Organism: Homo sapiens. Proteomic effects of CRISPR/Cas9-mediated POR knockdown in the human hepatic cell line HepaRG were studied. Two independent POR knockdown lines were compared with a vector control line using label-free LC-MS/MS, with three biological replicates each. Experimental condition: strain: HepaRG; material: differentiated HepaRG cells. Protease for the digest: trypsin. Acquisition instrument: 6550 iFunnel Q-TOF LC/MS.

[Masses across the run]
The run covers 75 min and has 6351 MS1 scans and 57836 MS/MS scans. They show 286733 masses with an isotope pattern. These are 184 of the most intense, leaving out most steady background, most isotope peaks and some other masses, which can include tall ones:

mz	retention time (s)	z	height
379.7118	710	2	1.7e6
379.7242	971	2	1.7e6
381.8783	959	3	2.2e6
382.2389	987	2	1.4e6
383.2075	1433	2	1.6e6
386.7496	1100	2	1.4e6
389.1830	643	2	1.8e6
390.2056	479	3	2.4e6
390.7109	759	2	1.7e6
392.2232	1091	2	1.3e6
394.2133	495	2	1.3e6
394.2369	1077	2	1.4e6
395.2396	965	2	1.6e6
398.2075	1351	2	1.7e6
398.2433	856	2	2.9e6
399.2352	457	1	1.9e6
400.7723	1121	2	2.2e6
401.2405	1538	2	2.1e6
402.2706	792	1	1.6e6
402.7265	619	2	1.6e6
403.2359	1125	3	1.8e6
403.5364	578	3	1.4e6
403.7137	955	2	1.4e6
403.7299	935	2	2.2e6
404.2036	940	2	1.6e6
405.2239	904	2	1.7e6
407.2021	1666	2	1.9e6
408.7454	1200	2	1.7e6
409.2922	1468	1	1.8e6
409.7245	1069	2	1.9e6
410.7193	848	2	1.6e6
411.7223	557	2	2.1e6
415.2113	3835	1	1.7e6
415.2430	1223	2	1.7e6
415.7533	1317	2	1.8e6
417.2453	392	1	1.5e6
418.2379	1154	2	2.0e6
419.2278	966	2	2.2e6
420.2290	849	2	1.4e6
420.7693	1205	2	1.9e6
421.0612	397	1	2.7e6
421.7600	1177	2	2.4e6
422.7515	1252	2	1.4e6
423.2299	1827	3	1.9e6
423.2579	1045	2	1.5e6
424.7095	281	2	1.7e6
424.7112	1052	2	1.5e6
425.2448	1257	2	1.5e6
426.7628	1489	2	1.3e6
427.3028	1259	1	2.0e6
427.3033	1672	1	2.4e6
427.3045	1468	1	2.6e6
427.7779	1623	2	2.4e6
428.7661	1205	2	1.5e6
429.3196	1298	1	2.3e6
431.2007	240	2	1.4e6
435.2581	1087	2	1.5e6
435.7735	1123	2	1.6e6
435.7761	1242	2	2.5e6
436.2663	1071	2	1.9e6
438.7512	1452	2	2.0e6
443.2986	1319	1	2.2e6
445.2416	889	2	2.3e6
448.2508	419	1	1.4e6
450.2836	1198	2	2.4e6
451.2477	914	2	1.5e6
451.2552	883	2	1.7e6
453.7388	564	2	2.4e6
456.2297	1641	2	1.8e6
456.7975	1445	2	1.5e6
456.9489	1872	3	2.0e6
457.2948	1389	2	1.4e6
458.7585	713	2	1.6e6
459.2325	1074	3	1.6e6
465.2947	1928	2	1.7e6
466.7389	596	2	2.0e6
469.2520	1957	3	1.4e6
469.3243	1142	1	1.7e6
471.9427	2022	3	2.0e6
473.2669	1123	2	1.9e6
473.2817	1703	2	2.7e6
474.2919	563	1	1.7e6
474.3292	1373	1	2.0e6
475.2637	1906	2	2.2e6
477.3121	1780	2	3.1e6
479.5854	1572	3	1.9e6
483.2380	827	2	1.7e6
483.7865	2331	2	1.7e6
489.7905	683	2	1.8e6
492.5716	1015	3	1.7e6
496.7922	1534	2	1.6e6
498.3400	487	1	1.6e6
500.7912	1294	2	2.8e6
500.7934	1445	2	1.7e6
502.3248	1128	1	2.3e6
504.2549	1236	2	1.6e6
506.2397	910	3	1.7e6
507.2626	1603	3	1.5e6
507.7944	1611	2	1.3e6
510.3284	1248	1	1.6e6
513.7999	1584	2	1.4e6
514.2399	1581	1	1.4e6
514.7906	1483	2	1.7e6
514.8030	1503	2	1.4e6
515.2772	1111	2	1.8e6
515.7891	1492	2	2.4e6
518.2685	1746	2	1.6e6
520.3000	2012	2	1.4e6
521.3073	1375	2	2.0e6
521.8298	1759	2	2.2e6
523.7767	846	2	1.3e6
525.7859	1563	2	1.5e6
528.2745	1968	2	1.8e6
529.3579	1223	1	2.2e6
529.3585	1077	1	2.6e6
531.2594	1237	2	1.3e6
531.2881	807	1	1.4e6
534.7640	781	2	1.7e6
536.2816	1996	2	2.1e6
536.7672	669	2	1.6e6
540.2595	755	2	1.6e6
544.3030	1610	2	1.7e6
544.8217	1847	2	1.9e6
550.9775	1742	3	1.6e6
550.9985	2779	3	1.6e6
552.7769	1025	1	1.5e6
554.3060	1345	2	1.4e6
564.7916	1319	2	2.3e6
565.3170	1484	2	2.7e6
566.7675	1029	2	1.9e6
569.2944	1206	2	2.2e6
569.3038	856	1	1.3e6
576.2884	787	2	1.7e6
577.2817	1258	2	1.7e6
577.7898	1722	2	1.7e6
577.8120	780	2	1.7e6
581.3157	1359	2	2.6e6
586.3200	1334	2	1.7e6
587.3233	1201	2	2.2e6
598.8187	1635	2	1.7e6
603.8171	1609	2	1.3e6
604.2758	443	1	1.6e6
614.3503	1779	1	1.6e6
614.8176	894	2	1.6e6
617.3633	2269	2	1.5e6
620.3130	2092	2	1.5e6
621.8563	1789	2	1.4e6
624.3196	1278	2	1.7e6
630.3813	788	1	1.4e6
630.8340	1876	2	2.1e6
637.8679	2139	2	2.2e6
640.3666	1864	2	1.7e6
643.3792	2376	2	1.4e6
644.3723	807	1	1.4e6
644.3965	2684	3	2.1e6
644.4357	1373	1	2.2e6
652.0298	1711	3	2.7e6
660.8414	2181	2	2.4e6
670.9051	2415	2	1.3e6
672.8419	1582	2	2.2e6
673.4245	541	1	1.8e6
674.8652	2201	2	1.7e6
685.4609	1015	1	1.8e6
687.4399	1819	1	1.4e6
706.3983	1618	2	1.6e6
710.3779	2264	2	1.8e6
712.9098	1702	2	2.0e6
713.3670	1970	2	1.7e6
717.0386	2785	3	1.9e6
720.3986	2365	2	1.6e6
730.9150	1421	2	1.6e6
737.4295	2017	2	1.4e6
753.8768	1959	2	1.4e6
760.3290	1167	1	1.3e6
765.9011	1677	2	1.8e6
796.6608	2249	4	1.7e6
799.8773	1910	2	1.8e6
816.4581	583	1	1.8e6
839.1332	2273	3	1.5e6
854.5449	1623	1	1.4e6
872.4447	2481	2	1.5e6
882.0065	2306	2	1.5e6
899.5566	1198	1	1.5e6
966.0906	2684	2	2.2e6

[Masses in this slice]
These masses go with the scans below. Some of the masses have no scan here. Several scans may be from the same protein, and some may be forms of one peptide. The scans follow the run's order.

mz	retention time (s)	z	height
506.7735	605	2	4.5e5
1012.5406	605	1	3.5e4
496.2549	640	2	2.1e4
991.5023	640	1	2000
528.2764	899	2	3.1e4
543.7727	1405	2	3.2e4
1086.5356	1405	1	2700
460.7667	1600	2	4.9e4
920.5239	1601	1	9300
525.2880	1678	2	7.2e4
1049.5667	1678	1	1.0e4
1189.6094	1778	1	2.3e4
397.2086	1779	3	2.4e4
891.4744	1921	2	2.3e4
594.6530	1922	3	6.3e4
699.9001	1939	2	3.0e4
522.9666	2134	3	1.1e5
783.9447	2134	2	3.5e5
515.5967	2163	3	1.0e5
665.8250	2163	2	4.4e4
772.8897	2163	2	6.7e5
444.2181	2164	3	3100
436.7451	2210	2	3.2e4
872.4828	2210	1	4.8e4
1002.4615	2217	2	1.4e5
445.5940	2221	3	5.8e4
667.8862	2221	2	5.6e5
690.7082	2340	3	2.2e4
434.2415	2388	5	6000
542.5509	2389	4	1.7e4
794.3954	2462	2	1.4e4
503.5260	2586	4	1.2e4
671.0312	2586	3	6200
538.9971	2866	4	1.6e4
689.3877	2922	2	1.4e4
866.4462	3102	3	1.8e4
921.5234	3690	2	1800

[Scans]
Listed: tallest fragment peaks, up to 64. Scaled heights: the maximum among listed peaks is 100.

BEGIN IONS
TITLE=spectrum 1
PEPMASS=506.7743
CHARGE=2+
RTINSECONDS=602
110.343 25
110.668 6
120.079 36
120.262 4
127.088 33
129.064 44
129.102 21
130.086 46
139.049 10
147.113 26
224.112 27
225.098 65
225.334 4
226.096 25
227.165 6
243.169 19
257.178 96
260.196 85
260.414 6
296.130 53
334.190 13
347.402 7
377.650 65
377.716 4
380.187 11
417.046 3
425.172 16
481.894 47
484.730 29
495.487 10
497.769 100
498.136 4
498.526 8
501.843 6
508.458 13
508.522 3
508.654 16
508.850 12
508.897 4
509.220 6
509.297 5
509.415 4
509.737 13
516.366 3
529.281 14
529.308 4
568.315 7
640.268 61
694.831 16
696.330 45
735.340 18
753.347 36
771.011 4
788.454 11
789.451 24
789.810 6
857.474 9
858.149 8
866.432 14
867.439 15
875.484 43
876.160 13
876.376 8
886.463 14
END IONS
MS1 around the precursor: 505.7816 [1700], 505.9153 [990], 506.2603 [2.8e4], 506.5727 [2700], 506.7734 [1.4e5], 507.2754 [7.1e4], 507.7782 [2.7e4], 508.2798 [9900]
Proposed sequence: HSAESQILK (secure)
From: Nicotinamide N-methyltransferase (NNMT, P40261)
Matched peaks: y1+ at 147.113 | y2+ at 260.196 | y7+ at 788.454 | y8+ at 875.484 | b2+ at 225.098 | b3+ at 296.130 | b4+ at 425.172 | b6+ at 640.268 | b7+ at 753.347 | b8+ at 866.432 | y1-H2O+ at 129.102 | y1-NH3+ at 130.086 | y2-NH3+ at 243.169 | y8-H2O+ at 857.474 | b7-H2O+ at 735.340 | parent-H2O++ at 497.769 | b8+ iso1 at 867.439

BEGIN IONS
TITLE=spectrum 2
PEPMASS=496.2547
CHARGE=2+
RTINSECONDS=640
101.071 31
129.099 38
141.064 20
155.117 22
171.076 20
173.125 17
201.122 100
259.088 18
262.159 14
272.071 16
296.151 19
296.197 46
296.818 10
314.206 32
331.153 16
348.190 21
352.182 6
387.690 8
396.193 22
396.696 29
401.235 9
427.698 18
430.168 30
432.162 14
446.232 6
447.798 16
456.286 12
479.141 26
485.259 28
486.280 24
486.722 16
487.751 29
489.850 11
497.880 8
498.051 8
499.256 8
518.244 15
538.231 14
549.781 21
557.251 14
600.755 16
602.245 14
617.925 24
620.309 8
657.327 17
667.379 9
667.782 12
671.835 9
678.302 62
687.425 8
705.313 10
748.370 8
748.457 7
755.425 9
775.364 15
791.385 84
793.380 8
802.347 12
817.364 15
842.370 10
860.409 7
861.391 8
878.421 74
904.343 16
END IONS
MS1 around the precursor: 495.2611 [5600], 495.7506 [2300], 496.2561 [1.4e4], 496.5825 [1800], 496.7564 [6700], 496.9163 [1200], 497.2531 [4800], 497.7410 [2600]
Proposed sequence: ISLSNESNK (secure)
From: Glycogen phosphorylase, liver form (PYGL, P06737)
Matched peaks: y3+ at 348.190 | y6+ at 678.302 | y7+ at 791.385 | y7++ at 396.193 | y8+ at 878.421 | b2+ at 201.122 | b3+ at 314.206 | b4+ at 401.235 | y3-NH3+ at 331.153 | y7-NH3++ at 387.690 | y8-H2O+ at 860.409 | y8-NH3+ at 861.391 | b3-H2O+ at 296.197 | a2+ at 173.125 | parent-NH3++ at 487.751

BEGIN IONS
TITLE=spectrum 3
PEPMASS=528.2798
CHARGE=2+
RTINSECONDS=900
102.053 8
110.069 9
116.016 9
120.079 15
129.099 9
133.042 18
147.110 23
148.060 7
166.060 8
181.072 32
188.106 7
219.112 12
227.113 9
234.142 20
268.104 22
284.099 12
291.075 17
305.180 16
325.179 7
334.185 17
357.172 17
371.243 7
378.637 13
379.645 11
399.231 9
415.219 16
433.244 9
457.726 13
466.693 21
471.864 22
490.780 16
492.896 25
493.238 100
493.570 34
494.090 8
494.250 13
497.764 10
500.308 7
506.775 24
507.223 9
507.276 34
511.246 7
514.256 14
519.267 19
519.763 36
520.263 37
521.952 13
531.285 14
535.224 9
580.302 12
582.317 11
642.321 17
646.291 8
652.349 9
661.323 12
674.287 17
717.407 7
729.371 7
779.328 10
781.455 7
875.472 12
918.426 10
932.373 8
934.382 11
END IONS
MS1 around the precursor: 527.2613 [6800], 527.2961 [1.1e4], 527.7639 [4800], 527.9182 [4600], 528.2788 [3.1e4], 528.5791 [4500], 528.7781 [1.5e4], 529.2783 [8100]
Proposed sequence: no peptide assigned

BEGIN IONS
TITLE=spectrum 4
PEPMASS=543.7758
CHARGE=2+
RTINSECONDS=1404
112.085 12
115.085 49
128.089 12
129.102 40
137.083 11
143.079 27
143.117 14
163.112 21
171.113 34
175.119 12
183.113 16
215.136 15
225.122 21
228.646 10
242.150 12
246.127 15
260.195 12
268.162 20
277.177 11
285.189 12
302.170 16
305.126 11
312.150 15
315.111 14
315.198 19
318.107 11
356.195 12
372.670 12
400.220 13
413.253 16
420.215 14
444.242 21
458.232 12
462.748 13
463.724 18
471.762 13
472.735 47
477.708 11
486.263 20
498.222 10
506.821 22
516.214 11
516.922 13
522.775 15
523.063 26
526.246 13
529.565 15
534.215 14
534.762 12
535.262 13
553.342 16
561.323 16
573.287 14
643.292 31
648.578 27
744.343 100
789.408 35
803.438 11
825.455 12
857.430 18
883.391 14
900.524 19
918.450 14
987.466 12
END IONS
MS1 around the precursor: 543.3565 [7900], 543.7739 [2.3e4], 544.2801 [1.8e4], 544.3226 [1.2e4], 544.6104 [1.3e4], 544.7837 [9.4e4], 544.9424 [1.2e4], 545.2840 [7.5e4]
Proposed sequence: (+43.01)-VSITEAMHR (probable)
From: Plectin (PLEC, Q15149)
Matched peaks: y1+ at 175.119 | y5+ at 643.292 | y6+ at 744.343 | y6++ at 372.670 | y7+ at 857.430 | y8++ at 472.735 | b1+ at 143.079 | b4+ at 444.242 | b5+ at 573.287 | y7-H2O++ at 420.215 | y8-H2O++ at 463.724 | a1+ at 115.085 | a3+ at 315.198 | parent-H2O++ at 534.762 | parent-NH3++ at 535.262 | SIT internal at 302.170 | Imm-R-NH3 at 112.085

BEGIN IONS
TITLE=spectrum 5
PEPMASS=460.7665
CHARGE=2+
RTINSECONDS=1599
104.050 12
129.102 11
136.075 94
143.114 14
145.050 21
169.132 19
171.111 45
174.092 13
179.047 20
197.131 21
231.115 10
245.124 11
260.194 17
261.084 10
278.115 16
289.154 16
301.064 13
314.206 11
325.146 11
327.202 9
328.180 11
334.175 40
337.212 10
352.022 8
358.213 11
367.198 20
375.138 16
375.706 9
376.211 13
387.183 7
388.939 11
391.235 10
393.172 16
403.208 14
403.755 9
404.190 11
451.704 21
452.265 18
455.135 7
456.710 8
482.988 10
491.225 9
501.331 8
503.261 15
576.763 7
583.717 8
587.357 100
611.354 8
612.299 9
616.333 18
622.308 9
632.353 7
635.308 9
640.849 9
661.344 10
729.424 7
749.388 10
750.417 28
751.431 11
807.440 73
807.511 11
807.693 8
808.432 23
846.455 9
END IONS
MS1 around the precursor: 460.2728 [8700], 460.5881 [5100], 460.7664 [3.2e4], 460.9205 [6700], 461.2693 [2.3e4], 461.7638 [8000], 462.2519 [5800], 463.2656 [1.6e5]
Proposed sequence: IGYPVMIK (secure)
From: Propionyl-CoA carboxylase alpha chain, mitochondrial (PCCA, P05165) (or a close relative)
Matched peaks: y2+ at 260.194 | y3+ at 391.235 | y5+ at 587.357 | y6+ at 750.417 | y7+ at 807.440 | b2+ at 171.111 | b3+ at 334.175 | y1-H2O+ at 129.102 | y6-NH3++ at 367.198 | VM internal at 231.115 | Imm-M at 104.050 | Imm-Y at 136.075

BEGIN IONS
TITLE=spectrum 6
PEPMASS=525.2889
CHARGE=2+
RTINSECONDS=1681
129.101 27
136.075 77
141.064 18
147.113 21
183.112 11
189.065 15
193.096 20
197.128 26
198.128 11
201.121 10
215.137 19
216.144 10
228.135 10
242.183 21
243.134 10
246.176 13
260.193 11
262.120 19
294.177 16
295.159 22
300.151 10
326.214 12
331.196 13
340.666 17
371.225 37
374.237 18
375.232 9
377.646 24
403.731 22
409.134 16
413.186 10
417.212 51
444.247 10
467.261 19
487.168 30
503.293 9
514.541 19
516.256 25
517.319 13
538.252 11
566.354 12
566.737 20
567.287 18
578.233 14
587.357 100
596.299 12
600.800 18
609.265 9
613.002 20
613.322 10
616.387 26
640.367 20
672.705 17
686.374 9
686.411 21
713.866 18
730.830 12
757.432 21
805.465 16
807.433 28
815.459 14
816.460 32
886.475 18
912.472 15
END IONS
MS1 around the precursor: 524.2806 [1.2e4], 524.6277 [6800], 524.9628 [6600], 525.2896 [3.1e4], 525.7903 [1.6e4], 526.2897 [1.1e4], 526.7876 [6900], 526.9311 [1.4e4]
Against scan 5, the neutral mass is about 129.04 Da heavier. Shared peaks include scan 5's y2+, y5+ and y7+. Moved by the same mass: that scan's b2+ to 300.151 (b3+ here).
Proposed sequence: EIGYPVMIK (probable)
From: Propionyl-CoA carboxylase alpha chain, mitochondrial (PCCA, P05165)
Matched peaks: y1+ at 147.113 | y2+ at 260.193 | y5+ at 587.357 | y5++ at 294.177 | y7+ at 807.433 | b2+ at 243.134 | b3+ at 300.151 | y1-H2O+ at 129.101 | y2-H2O+ at 242.183 | a2+ at 215.137 | Imm-Y at 136.075

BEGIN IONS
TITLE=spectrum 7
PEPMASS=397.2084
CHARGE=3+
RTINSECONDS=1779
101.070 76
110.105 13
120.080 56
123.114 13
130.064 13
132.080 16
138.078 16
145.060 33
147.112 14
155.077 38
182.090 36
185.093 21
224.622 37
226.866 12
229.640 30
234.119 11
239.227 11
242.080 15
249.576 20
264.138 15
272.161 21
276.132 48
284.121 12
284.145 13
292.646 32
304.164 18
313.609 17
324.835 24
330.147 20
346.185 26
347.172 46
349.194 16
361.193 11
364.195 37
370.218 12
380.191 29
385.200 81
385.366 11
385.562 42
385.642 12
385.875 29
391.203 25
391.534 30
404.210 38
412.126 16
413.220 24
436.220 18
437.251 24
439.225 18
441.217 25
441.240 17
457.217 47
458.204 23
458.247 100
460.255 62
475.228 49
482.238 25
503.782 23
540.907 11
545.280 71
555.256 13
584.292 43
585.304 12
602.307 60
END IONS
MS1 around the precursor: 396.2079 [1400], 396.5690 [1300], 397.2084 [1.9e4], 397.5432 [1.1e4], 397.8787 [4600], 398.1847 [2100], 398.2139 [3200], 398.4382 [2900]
Proposed sequence: QAFQIGSPWR (secure)
From: Aldehyde dehydrogenase 1A1 (ALDH1A1, P00352)
Matched peaks: y2+ at 361.193 | y3+ at 458.247 | y4+ at 545.280 | y5+ at 602.307 | b3+ at 347.172 | b4+ at 475.228 | y3-NH3+ at 441.217 | y4-H2O++ at 264.138 | y5-H2O+ at 584.292 | y5-H2O++ at 292.646 | y6-H2O++ at 349.194 | y7-H2O++ at 413.220 | b2-H2O+ at 182.090 | b3-NH3+ at 330.147 | b4-H2O+ at 457.217 | b4-NH3+ at 458.204 | a1+ at 101.070 | parent-H2O+++ at 391.203 | parent-NH3+++ at 391.534 | GS internal at 145.060 | FQ internal at 276.132 | AFQI internal at 460.255 | Imm-F at 120.080

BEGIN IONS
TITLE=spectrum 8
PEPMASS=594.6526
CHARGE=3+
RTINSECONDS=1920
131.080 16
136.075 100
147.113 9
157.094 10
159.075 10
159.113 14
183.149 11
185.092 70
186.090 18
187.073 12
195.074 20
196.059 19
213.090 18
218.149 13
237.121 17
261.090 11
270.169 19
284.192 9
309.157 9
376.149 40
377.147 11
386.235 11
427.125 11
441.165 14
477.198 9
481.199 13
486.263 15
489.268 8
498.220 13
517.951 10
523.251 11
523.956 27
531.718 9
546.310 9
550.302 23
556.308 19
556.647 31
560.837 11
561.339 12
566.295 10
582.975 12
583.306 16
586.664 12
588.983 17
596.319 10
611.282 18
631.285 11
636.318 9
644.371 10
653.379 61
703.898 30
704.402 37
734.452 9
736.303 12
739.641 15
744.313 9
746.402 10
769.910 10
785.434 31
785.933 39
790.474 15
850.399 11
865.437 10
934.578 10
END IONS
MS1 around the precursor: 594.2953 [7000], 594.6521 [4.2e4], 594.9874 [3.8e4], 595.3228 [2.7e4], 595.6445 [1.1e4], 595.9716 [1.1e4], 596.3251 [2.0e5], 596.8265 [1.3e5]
Proposed sequence: DPYTGQSVSLFQALKK (probable)
From: Plectin (PLEC, Q15149)
Matched peaks: y1+ at 147.113 | y6+ at 734.452 | y8+ at 934.578 | y10++ at 560.837 | y12++ at 653.379 | y13++ at 703.898 | y14++ at 785.434 | y14+++ at 523.956 | y15+++ at 556.308 | b2+ at 213.090 | b3+ at 376.149 | b4+ at 477.198 | y12-H2O++ at 644.371 | b2-H2O+ at 195.074 | a2+ at 185.092 | parent-NH3+++ at 588.983 | Imm-Y at 136.075 | y15+++ iso1 at 556.647 | y10++ iso1 at 561.339 | y13++ iso1 at 704.402 | y14++ iso1 at 785.933

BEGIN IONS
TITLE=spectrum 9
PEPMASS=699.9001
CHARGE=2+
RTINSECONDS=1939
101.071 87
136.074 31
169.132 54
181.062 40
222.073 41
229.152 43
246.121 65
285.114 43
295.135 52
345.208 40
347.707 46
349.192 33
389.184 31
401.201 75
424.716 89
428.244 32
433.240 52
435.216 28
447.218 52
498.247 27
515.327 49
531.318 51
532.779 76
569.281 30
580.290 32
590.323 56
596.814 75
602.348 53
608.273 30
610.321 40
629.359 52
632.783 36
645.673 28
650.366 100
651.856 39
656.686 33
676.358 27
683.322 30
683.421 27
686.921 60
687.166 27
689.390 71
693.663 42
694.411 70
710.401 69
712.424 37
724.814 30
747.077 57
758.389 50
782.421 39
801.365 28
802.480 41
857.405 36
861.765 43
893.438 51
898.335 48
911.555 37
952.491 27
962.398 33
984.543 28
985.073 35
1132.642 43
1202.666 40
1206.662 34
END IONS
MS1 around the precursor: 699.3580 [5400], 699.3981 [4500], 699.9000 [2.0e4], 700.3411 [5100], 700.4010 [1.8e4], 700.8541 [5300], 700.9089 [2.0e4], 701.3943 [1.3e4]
Proposed sequence: VPASELLASGVLSR (uncertain)
From: Plectin (PLEC, Q15149), if the peptide is right
Matched peaks: y5+ at 531.318 | y7+ at 689.390 | y8+ at 802.480 | y12+ at 1202.666 | y13++ at 650.366 | b7+ at 710.401 | b13-H2O+ at 1206.662 | a2+ at 169.132

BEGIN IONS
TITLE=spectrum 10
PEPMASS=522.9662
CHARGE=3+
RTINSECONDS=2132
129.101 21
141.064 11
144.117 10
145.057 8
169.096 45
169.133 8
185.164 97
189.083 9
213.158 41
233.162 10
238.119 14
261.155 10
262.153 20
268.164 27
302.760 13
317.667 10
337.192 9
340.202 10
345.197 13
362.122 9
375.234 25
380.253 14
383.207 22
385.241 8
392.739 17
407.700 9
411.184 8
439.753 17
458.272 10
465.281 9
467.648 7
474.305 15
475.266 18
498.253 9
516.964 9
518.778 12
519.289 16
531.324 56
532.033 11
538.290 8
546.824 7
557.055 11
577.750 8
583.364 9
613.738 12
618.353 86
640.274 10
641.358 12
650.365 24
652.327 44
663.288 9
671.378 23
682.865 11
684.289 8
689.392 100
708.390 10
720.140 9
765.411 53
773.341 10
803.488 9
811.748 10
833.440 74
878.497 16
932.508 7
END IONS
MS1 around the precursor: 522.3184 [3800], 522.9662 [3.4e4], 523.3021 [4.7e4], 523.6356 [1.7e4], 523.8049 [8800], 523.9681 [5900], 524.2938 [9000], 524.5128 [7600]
Proposed sequence: APVPASELLASGVLSR (secure)
From: Plectin (PLEC, Q15149)
Matched peaks: y2+ at 262.153 | y3+ at 375.234 | y4+ at 474.305 | y5+ at 531.324 | y6+ at 618.353 | y7+ at 689.392 | y7++ at 345.197 | y13++ at 650.365 | b2+ at 169.096 | b3+ at 268.164 | b7+ at 652.327 | b8+ at 765.411 | b9+ at 878.497 | y7-H2O+ at 671.378 | y8-H2O++ at 392.739 | y13-H2O++ at 641.358 | parent-H2O+++ at 516.964 | VL-CO internal at 185.164 | VL internal at 213.158 | LLAS internal at 385.241 | PASEL internal at 498.253

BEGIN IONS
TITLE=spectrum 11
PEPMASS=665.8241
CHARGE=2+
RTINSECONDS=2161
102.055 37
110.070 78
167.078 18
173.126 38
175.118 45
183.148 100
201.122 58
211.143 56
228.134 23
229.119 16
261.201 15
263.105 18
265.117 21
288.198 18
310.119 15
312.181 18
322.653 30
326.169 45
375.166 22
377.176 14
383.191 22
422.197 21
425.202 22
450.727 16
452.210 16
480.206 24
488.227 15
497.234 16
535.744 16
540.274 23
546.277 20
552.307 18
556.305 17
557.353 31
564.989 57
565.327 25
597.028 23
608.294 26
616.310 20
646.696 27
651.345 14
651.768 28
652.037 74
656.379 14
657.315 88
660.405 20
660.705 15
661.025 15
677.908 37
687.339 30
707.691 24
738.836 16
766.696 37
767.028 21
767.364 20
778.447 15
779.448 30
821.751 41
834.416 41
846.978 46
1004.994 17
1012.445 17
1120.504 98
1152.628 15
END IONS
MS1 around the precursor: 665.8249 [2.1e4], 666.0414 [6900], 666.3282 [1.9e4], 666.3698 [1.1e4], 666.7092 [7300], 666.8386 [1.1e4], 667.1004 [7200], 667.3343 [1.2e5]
Proposed sequence: PIDGNFFTYTR (secure)
From: Aldehyde dehydrogenase 1A1 (ALDH1A1, P00352)
Matched peaks: y1+ at 175.118 | y4+ at 540.274 | y5+ at 687.339 | y6+ at 834.416 | y9+ at 1120.504 | b2+ at 211.143 | b3+ at 326.169 | b4+ at 383.191 | b5+ at 497.234 | y3-NH3+ at 422.197 | y10-H2O++ at 608.294 | b5-NH3+ at 480.206 | a2+ at 183.148 | parent-NH3++ at 657.315

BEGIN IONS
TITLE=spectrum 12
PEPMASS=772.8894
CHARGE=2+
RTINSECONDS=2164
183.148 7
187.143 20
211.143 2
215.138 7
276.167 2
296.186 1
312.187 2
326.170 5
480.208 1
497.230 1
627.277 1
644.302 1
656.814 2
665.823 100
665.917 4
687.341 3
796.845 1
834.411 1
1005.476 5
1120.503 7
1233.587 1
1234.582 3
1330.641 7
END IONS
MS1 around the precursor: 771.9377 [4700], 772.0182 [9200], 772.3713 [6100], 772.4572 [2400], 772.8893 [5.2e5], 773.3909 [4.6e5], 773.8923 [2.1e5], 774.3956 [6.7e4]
Relative to scan 11, this peptide measures about 214.13 Da heavier. The two peak together, so the shorter may have broken off the longer in the ion source. Recurring here: that scan's y5+, y6+ and y9+.
Proposed sequence: TIPIDGNFFTYTR (secure)
From: Aldehyde dehydrogenase 1A1 (ALDH1A1, P00352)
Matched peaks: y2+ at 276.167 | y5+ at 687.341 | y6+ at 834.411 | y8+ at 1005.476 | y9+ at 1120.503 | y10+ at 1233.587 | y11+ at 1330.641 | y11++ at 665.823 | b2+ at 215.138 | b3+ at 312.187 | y11-H2O++ at 656.814 | a2+ at 187.143 | IP-CO internal at 183.148 | IP internal at 211.143 | PID internal at 326.170 | PIDGN internal at 497.230 | PIDGNF internal at 644.302

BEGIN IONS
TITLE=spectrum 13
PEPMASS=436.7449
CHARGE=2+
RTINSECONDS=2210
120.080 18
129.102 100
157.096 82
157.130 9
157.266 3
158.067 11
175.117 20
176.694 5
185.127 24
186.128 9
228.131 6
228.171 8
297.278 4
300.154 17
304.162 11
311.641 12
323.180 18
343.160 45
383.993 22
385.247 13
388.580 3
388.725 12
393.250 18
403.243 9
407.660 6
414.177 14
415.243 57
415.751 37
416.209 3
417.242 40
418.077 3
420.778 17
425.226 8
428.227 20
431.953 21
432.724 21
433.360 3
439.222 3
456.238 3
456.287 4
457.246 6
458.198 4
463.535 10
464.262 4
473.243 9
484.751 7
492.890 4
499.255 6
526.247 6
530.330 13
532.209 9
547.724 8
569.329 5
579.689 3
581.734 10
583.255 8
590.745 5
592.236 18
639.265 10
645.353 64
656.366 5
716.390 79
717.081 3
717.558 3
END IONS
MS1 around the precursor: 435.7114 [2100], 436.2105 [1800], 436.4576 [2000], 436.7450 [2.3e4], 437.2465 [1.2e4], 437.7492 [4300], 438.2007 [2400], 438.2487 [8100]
Proposed sequence: (+43.01)-LADLIER (probable)
From: Aldehyde dehydrogenase 1A1 (ALDH1A1, P00352) (or a close relative)
Matched peaks: y1+ at 175.117 | y2+ at 304.162 | y3+ at 417.242 | y4+ at 530.330 | y5+ at 645.353 | y5++ at 323.180 | y6+ at 716.390 | b1+ at 157.096 | b2+ at 228.131 | b3+ at 343.160 | b4+ at 456.238 | b5+ at 569.329 | a1+ at 129.102 | parent-NH3++ at 428.227 | ADL internal at 300.154

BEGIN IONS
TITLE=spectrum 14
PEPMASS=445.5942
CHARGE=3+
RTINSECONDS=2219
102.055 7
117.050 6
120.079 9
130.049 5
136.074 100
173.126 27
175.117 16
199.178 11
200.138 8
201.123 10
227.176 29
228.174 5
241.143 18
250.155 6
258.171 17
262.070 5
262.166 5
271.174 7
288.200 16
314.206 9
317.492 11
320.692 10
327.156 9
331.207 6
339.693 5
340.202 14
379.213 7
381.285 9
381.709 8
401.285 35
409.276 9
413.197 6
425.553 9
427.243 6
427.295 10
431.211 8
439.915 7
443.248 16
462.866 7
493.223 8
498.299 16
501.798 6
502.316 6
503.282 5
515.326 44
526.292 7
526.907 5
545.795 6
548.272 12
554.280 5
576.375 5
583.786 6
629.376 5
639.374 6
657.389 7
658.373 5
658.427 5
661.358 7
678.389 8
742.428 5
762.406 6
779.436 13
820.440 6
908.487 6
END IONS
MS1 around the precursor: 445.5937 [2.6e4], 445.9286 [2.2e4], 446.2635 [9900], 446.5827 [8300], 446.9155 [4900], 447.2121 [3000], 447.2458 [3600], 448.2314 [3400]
Proposed sequence: IISLETYNLLR (secure)
From: Plectin (PLEC, Q15149)
Matched peaks: y1+ at 175.117 | y2+ at 288.200 | y3+ at 401.285 | y4+ at 515.326 | y4++ at 258.171 | y5+ at 678.389 | y6+ at 779.436 | y7+ at 908.487 | b2+ at 227.176 | b3+ at 314.206 | b4+ at 427.295 | b6+ at 657.389 | b7+ at 820.440 | y2-NH3+ at 271.174 | y4-NH3+ at 498.299 | y5-NH3+ at 661.358 | y6-NH3+ at 762.406 | y6-NH3++ at 381.709 | y9-H2O++ at 545.795 | b4-H2O+ at 409.276 | b6-H2O+ at 639.374 | a2+ at 199.178 | parent-NH3+++ at 439.915 | IS-CO internal at 173.126 | IS internal at 201.123 | SLET internal at 431.211 | ISLE internal at 443.248 | Imm-E at 102.055 | Imm-Y at 136.074

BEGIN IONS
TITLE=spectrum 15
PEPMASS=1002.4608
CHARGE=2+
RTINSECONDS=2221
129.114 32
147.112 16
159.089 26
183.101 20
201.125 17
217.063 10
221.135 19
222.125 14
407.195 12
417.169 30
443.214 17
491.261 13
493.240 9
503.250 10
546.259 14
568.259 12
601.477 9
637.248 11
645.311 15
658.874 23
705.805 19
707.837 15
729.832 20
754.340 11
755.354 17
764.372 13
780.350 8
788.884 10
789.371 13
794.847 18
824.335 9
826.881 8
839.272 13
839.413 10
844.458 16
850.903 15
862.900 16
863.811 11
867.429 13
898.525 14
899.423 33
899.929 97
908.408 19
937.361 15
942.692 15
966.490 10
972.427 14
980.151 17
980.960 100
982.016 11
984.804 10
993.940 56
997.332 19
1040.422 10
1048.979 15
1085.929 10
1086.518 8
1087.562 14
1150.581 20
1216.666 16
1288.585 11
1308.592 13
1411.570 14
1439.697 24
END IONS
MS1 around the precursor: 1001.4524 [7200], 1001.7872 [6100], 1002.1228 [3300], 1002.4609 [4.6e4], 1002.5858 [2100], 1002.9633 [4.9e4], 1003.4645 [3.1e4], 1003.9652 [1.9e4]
Proposed sequence: unassigned

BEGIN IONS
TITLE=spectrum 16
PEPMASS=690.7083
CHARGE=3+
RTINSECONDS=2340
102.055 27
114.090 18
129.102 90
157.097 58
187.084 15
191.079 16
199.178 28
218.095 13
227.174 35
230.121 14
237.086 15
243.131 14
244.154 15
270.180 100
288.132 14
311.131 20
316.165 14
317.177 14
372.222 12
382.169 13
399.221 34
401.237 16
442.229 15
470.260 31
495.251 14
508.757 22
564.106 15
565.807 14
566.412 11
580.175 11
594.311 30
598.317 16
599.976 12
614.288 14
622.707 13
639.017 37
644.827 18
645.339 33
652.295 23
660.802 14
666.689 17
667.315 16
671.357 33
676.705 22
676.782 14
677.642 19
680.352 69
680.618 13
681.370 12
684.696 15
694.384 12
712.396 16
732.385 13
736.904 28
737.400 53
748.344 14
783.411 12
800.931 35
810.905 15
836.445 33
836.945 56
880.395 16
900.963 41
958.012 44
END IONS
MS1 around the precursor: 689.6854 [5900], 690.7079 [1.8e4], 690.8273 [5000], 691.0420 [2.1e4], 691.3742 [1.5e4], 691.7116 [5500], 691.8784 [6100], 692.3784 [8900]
Proposed sequence: (+43.01)-LLEAQIATGGIIDPVHSHR (probable)
From: Plectin (PLEC, Q15149) (or a close relative)
Matched peaks: y6+ at 732.385 | y10++ at 565.807 | y11++ at 594.311 | y12++ at 644.827 | y13++ at 680.352 | y14++ at 736.904 | y15++ at 800.931 | y17++ at 900.963 | b1+ at 157.097 | b2+ at 270.180 | b3+ at 399.221 | b4+ at 470.260 | b5+ at 598.317 | b16++ at 836.445 | y13-H2O++ at 671.357 | b6-NH3+ at 694.384 | a1+ at 129.102 | parent-H2O+++ at 684.696 | II-CO internal at 199.178 | II internal at 227.174 | LE internal at 243.131 | LEAQ internal at 442.229 | Imm-E at 102.055 | b16++ iso1 at 836.945

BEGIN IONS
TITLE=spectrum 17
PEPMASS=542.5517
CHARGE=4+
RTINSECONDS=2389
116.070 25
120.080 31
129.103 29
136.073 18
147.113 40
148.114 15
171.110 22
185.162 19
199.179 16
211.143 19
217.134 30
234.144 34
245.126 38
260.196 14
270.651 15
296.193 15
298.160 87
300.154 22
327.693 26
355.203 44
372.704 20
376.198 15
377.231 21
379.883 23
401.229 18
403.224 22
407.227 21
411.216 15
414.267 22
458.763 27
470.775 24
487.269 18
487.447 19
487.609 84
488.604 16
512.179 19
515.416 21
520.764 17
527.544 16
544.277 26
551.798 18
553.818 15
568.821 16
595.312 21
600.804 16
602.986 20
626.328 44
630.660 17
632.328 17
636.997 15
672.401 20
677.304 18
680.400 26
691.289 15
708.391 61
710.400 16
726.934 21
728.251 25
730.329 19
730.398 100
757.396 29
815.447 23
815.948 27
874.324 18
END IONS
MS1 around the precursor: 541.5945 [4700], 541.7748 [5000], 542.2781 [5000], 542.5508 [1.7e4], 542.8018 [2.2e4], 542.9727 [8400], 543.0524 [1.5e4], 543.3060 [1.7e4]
Proposed sequence: RFPHGIPFLADYVHSLGLK (secure)
From: Alpha-N-acetylgalactosaminidase (NAGA, P17050)
Matched peaks: y1+ at 147.113 | y2+ at 260.196 | y7++ at 377.231 | y8++ at 458.763 | y10++ at 551.798 | y13++ at 730.398 | y13+++ at 487.269 | y15++ at 815.447 | b3+ at 401.229 | b5+ at 595.312 | b5++ at 298.160 | b6+ at 708.391 | b7++ at 403.224 | b10++ at 568.821 | b11++ at 626.328 | b13++ at 757.396 | y1-H2O+ at 129.103 | a6+ at 680.400 | LAD internal at 300.154 | PFLAD internal at 544.277 | Imm-F at 120.080 | Imm-Y at 136.073 | y15++ iso1 at 815.948

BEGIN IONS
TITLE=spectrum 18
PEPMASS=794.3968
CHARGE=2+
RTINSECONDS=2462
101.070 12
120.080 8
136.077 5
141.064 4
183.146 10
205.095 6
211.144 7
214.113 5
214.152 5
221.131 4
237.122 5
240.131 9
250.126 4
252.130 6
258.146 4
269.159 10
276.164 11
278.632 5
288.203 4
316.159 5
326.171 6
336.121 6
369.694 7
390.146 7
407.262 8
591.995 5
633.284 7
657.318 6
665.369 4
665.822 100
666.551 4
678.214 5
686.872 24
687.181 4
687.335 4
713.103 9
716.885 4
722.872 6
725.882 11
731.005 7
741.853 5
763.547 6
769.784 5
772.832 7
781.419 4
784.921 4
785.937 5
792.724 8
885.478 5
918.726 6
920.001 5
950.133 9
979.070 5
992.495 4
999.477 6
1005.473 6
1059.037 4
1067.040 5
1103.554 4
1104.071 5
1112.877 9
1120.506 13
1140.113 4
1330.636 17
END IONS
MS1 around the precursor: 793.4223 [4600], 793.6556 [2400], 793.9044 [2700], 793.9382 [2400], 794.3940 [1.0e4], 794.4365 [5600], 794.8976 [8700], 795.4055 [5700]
Proposed sequence: (+43.01)-TIPIDGNFFTYTR (outside chance)
From: Aldehyde dehydrogenase 1A1 (ALDH1A1, P00352), if the peptide is right
Matched peaks: y2+ at 276.164 | y5+ at 687.335 | y8+ at 1005.473 | y9+ at 1120.506 | y11+ at 1330.636 | y11++ at 665.822 | b2+ at 258.146 | y11-NH3++ at 657.318 | b2-H2O+ at 240.131 | PID internal at 326.171 | Imm-F at 120.080 | Imm-Y at 136.077

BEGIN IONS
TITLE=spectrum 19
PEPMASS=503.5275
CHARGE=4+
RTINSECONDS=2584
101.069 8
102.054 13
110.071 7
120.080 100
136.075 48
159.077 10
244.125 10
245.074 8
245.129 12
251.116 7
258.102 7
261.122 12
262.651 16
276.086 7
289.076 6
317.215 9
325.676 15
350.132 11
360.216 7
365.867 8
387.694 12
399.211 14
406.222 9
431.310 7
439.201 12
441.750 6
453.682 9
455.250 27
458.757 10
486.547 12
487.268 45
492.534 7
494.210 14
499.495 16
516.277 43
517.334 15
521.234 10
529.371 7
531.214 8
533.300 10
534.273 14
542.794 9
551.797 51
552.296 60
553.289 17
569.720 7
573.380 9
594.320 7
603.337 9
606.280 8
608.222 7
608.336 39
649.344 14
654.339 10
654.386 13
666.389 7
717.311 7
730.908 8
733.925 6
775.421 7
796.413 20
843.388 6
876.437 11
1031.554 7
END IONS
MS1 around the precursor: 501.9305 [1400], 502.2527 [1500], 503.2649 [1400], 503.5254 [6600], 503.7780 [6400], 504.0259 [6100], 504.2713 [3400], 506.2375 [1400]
Against scan 17, the neutral mass is about 156.10 Da lighter. Shared peaks include scan 17's y8++, y10++ and y13+++. Moved by the same mass: that scan's b3+ to 245.129 (b2+ here), b6+ to 552.296 (b5+ here).
Proposed sequence: FPHGIPFLADYVHSLGLK (secure)
From: Alpha-N-acetylgalactosaminidase (NAGA, P17050)
Matched peaks: y3+ at 317.215 | y5+ at 517.334 | y6+ at 654.386 | y8++ at 458.757 | y9+ at 1031.554 | y9++ at 516.277 | y10++ at 551.797 | y11++ at 608.336 | y13+++ at 487.268 | b2+ at 245.129 | b4+ at 439.201 | b5+ at 552.296 | b6+ at 649.344 | b7+ at 796.413 | b8++ at 455.250 | b16++ at 876.437 | y10-H2O++ at 542.794 | b5-H2O+ at 534.273 | ADY internal at 350.132 | Imm-H at 110.071 | Imm-F at 120.080 | Imm-Y at 136.075

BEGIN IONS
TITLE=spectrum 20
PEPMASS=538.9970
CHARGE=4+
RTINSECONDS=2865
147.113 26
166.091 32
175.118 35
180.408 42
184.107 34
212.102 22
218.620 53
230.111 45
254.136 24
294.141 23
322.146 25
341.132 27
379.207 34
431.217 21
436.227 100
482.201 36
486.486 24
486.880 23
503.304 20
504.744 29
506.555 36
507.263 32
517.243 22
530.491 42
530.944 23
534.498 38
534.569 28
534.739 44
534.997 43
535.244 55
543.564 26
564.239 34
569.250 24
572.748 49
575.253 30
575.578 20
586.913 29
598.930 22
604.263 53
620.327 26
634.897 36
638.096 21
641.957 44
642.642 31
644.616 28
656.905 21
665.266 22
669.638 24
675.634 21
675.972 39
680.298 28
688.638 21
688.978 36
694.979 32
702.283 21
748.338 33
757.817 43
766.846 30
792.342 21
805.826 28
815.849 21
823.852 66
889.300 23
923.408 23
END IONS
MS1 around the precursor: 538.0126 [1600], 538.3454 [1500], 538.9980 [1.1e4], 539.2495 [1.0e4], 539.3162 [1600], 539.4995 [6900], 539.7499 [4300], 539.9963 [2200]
Proposed sequence: AGTLSITEFADMLSGNAGGFR with a calcium ion in place of two protons (+37.947 Da); the site is not settled (uncertain)
From: Plectin (PLEC, Q15149), if the peptide is right
Matched peaks: y1+ at 175.118 | y3+ at 379.207 | y4+ at 436.227 | y4++ at 218.620 | y5+ at 507.263 | y5++ at 254.136 | y15++ at 805.826 | b3+ at 230.111 | y8-NH3+ at 748.338 | b3-H2O+ at 212.102 | parent-NH3++++ at 534.739

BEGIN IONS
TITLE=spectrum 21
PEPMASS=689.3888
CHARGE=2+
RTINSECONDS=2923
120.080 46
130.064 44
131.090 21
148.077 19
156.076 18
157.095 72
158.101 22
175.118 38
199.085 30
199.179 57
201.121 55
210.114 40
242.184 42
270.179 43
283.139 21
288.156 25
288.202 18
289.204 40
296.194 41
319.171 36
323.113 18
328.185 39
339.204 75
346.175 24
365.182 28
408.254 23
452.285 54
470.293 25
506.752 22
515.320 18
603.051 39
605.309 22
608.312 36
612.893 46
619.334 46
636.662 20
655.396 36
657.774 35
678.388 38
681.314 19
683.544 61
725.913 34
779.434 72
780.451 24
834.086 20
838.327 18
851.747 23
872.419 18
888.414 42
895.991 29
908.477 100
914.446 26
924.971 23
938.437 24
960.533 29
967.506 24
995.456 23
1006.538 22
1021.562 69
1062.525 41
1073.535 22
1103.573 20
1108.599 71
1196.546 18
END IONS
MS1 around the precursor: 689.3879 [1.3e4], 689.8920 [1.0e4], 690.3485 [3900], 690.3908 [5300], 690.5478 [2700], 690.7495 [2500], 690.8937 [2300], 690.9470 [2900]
Against scan 14, the neutral mass is about 43.00 Da heavier. Recurring here: that scan's y1+, y2+, y4+, y5+, y6+ and y7+. Moved by the same mass: that scan's b2+ to 270.179, b4+ to 470.293.
Proposed sequence: (+43.01)-IISLETYNLLR (probable)
From: Plectin (PLEC, Q15149)
Matched peaks: y1+ at 175.118 | y2+ at 288.202 | y4+ at 515.320 | y5+ at 678.388 | y6+ at 779.434 | y7+ at 908.477 | y8+ at 1021.562 | y9+ at 1108.599 | b1+ at 157.095 | b2+ at 270.179 | b4+ at 470.293 | b3-H2O+ at 339.204 | b4-H2O+ at 452.285 | b9-NH3+ at 1073.535 | a2+ at 242.184 | b1+ iso1 at 158.101

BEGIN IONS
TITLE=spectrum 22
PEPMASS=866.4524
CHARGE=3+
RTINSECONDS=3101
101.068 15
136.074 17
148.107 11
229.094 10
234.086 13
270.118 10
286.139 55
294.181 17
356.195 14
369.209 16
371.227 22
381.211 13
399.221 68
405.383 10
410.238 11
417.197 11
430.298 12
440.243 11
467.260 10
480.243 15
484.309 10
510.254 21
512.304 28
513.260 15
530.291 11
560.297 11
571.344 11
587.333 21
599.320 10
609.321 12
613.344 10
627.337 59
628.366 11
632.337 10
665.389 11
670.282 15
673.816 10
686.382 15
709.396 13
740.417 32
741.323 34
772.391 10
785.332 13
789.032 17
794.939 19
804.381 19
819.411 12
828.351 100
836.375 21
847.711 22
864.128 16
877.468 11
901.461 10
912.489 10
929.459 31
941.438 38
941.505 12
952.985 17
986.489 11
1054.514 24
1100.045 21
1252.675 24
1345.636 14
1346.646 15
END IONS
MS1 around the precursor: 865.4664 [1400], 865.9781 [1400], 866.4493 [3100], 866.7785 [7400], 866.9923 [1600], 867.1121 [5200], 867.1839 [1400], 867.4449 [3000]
Proposed sequence: GDLLIDIGSGPTIYQLLSAC(+57.02)ESFK (probable)
From: Nicotinamide N-methyltransferase (NNMT, P40261)
Matched peaks: y2+ at 294.181 | y3+ at 381.211 | y4+ at 510.254 | y5+ at 670.282 | y6+ at 741.323 | y7+ at 828.351 | y8+ at 941.438 | y9+ at 1054.514 | y11+ at 1345.636 | y17++ at 929.459 | y20++ at 1100.045 | b3+ at 286.139 | b4+ at 399.221 | b5+ at 512.304 | b6+ at 627.337 | b7+ at 740.417 | b10+ at 941.505 | b13+ at 1252.675 | b6-H2O+ at 609.321 | a4+ at 371.227 | a5+ at 484.309 | GPTI internal at 369.209 | Imm-Y at 136.074 | y11+ iso1 at 1346.646

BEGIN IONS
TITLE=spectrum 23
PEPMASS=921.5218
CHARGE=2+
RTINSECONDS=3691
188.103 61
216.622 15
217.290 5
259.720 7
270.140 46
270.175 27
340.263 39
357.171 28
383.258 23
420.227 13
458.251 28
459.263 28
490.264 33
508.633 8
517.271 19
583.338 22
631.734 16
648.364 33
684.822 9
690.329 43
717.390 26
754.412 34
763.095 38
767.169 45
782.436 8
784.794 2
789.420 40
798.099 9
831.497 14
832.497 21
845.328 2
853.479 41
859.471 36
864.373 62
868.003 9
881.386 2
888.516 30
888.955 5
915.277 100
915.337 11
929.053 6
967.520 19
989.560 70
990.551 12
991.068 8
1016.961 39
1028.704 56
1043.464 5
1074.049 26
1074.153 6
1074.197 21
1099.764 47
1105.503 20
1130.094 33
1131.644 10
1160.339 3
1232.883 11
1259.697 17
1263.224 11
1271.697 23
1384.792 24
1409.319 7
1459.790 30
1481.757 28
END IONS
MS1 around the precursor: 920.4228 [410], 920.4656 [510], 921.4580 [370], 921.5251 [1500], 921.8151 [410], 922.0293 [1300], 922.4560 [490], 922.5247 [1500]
Proposed sequence: (+43.01)-LLLEAQAATGFLLDPVK (probable)
From: Plectin (PLEC, Q15149)
Matched peaks: y7+ at 831.497 | y8+ at 888.516 | y9+ at 989.560 | y11+ at 1131.644 | y12+ at 1259.697 | y14+ at 1459.790 | b3+ at 383.258 | b5+ at 583.338 | b7+ at 782.436 | b8+ at 853.479 | b12+ at 1271.697 | b13+ at 1384.792

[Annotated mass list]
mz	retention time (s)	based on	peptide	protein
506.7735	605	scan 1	HSAESQILK	NNMT
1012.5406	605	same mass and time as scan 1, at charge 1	HSAESQILK	NNMT
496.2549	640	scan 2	ISLSNESNK	PYGL
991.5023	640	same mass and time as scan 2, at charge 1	ISLSNESNK	PYGL
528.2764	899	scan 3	unknown	-
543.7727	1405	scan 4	(+43.01)-VSITEAMHR	PLEC
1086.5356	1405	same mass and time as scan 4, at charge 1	(+43.01)-VSITEAMHR	PLEC
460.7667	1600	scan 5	IGYPVMIK	PCCA (or a close relative)
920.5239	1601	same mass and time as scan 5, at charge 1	IGYPVMIK	PCCA (or a close relative)
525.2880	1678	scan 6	EIGYPVMIK	PCCA
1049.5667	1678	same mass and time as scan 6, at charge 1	EIGYPVMIK	PCCA
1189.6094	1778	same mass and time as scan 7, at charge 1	QAFQIGSPWR	ALDH1A1
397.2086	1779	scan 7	QAFQIGSPWR	ALDH1A1
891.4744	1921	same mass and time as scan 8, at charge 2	DPYTGQSVSLFQALKK	PLEC
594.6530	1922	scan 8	DPYTGQSVSLFQALKK	PLEC
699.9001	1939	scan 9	VPASELLASGVLSR (uncertain)	PLEC, if the peptide is right
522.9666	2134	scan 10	APVPASELLASGVLSR	PLEC
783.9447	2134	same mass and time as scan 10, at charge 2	APVPASELLASGVLSR	PLEC
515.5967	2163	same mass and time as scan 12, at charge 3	TIPIDGNFFTYTR	ALDH1A1
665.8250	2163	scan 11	PIDGNFFTYTR	ALDH1A1
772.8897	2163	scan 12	TIPIDGNFFTYTR	ALDH1A1
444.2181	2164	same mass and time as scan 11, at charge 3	PIDGNFFTYTR	ALDH1A1
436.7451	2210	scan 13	(+43.01)-LADLIER	ALDH1A1 (or a close relative)
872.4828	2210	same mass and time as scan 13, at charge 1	(+43.01)-LADLIER	ALDH1A1 (or a close relative)
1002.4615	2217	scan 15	unknown	-
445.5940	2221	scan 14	IISLETYNLLR	PLEC
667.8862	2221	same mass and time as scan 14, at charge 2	IISLETYNLLR	PLEC
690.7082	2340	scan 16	(+43.01)-LLEAQIATGGIIDPVHSHR	PLEC (or a close relative)
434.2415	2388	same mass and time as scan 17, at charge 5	RFPHGIPFLADYVHSLGLK	NAGA
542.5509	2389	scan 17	RFPHGIPFLADYVHSLGLK	NAGA
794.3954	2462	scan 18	(+43.01)-TIPIDGNFFTYTR (only a guess)	ALDH1A1, if the peptide is right
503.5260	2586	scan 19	FPHGIPFLADYVHSLGLK	NAGA
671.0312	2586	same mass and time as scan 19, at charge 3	FPHGIPFLADYVHSLGLK	NAGA
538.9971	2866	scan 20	AGTLSITEFADMLSGNAGGFR plus a calcium ion in place of two protons (+37.947 Da), site not determined (only a guess)	PLEC, if the peptide is right
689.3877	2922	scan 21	(+43.01)-IISLETYNLLR	PLEC
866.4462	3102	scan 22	GDLLIDIGSGPTIYQLLSAC(+57.02)ESFK	NNMT
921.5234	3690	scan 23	(+43.01)-LLLEAQAATGFLLDPVK	PLEC

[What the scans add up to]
- Scans 1 and 22: 2 peptides of Nicotinamide N-methyltransferase (NNMT, P40261). These scans cover residues 31-39 and 56-79 of its 264 residues.
- Scans 4, 8, 10, 14, 16, 21 and 23: 6 peptides of Plectin (PLEC, Q15149). These scans cover residues 3244-3259, 3447-3462, 3601-3619, 3794-3804, 3859-3875 and 4429-4437 of its 4684 residues. 1 of the peptides could also come from a close relative. Scans 9 and 20 may belong here too.
- Scans 5 and 6: 2 peptides of Propionyl-CoA carboxylase alpha chain, mitochondrial (PCCA, P05165). These scans cover residues 211-219 of its 728 residues. 1 of the peptides could also come from a close relative.
- Scans 7, 11, 12 and 13: 4 peptides of Aldehyde dehydrogenase 1A1 (ALDH1A1, P00352). These scans cover residues 69-78, 92-98 and 144-156 of its 501 residues. 1 of the peptides could also come from a close relative. Scan 18 may belong here too.
- Scans 17 and 19: 2 peptides of Alpha-N-acetylgalactosaminidase (NAGA, P17050). These scans cover residues 97-115 of its 411 residues.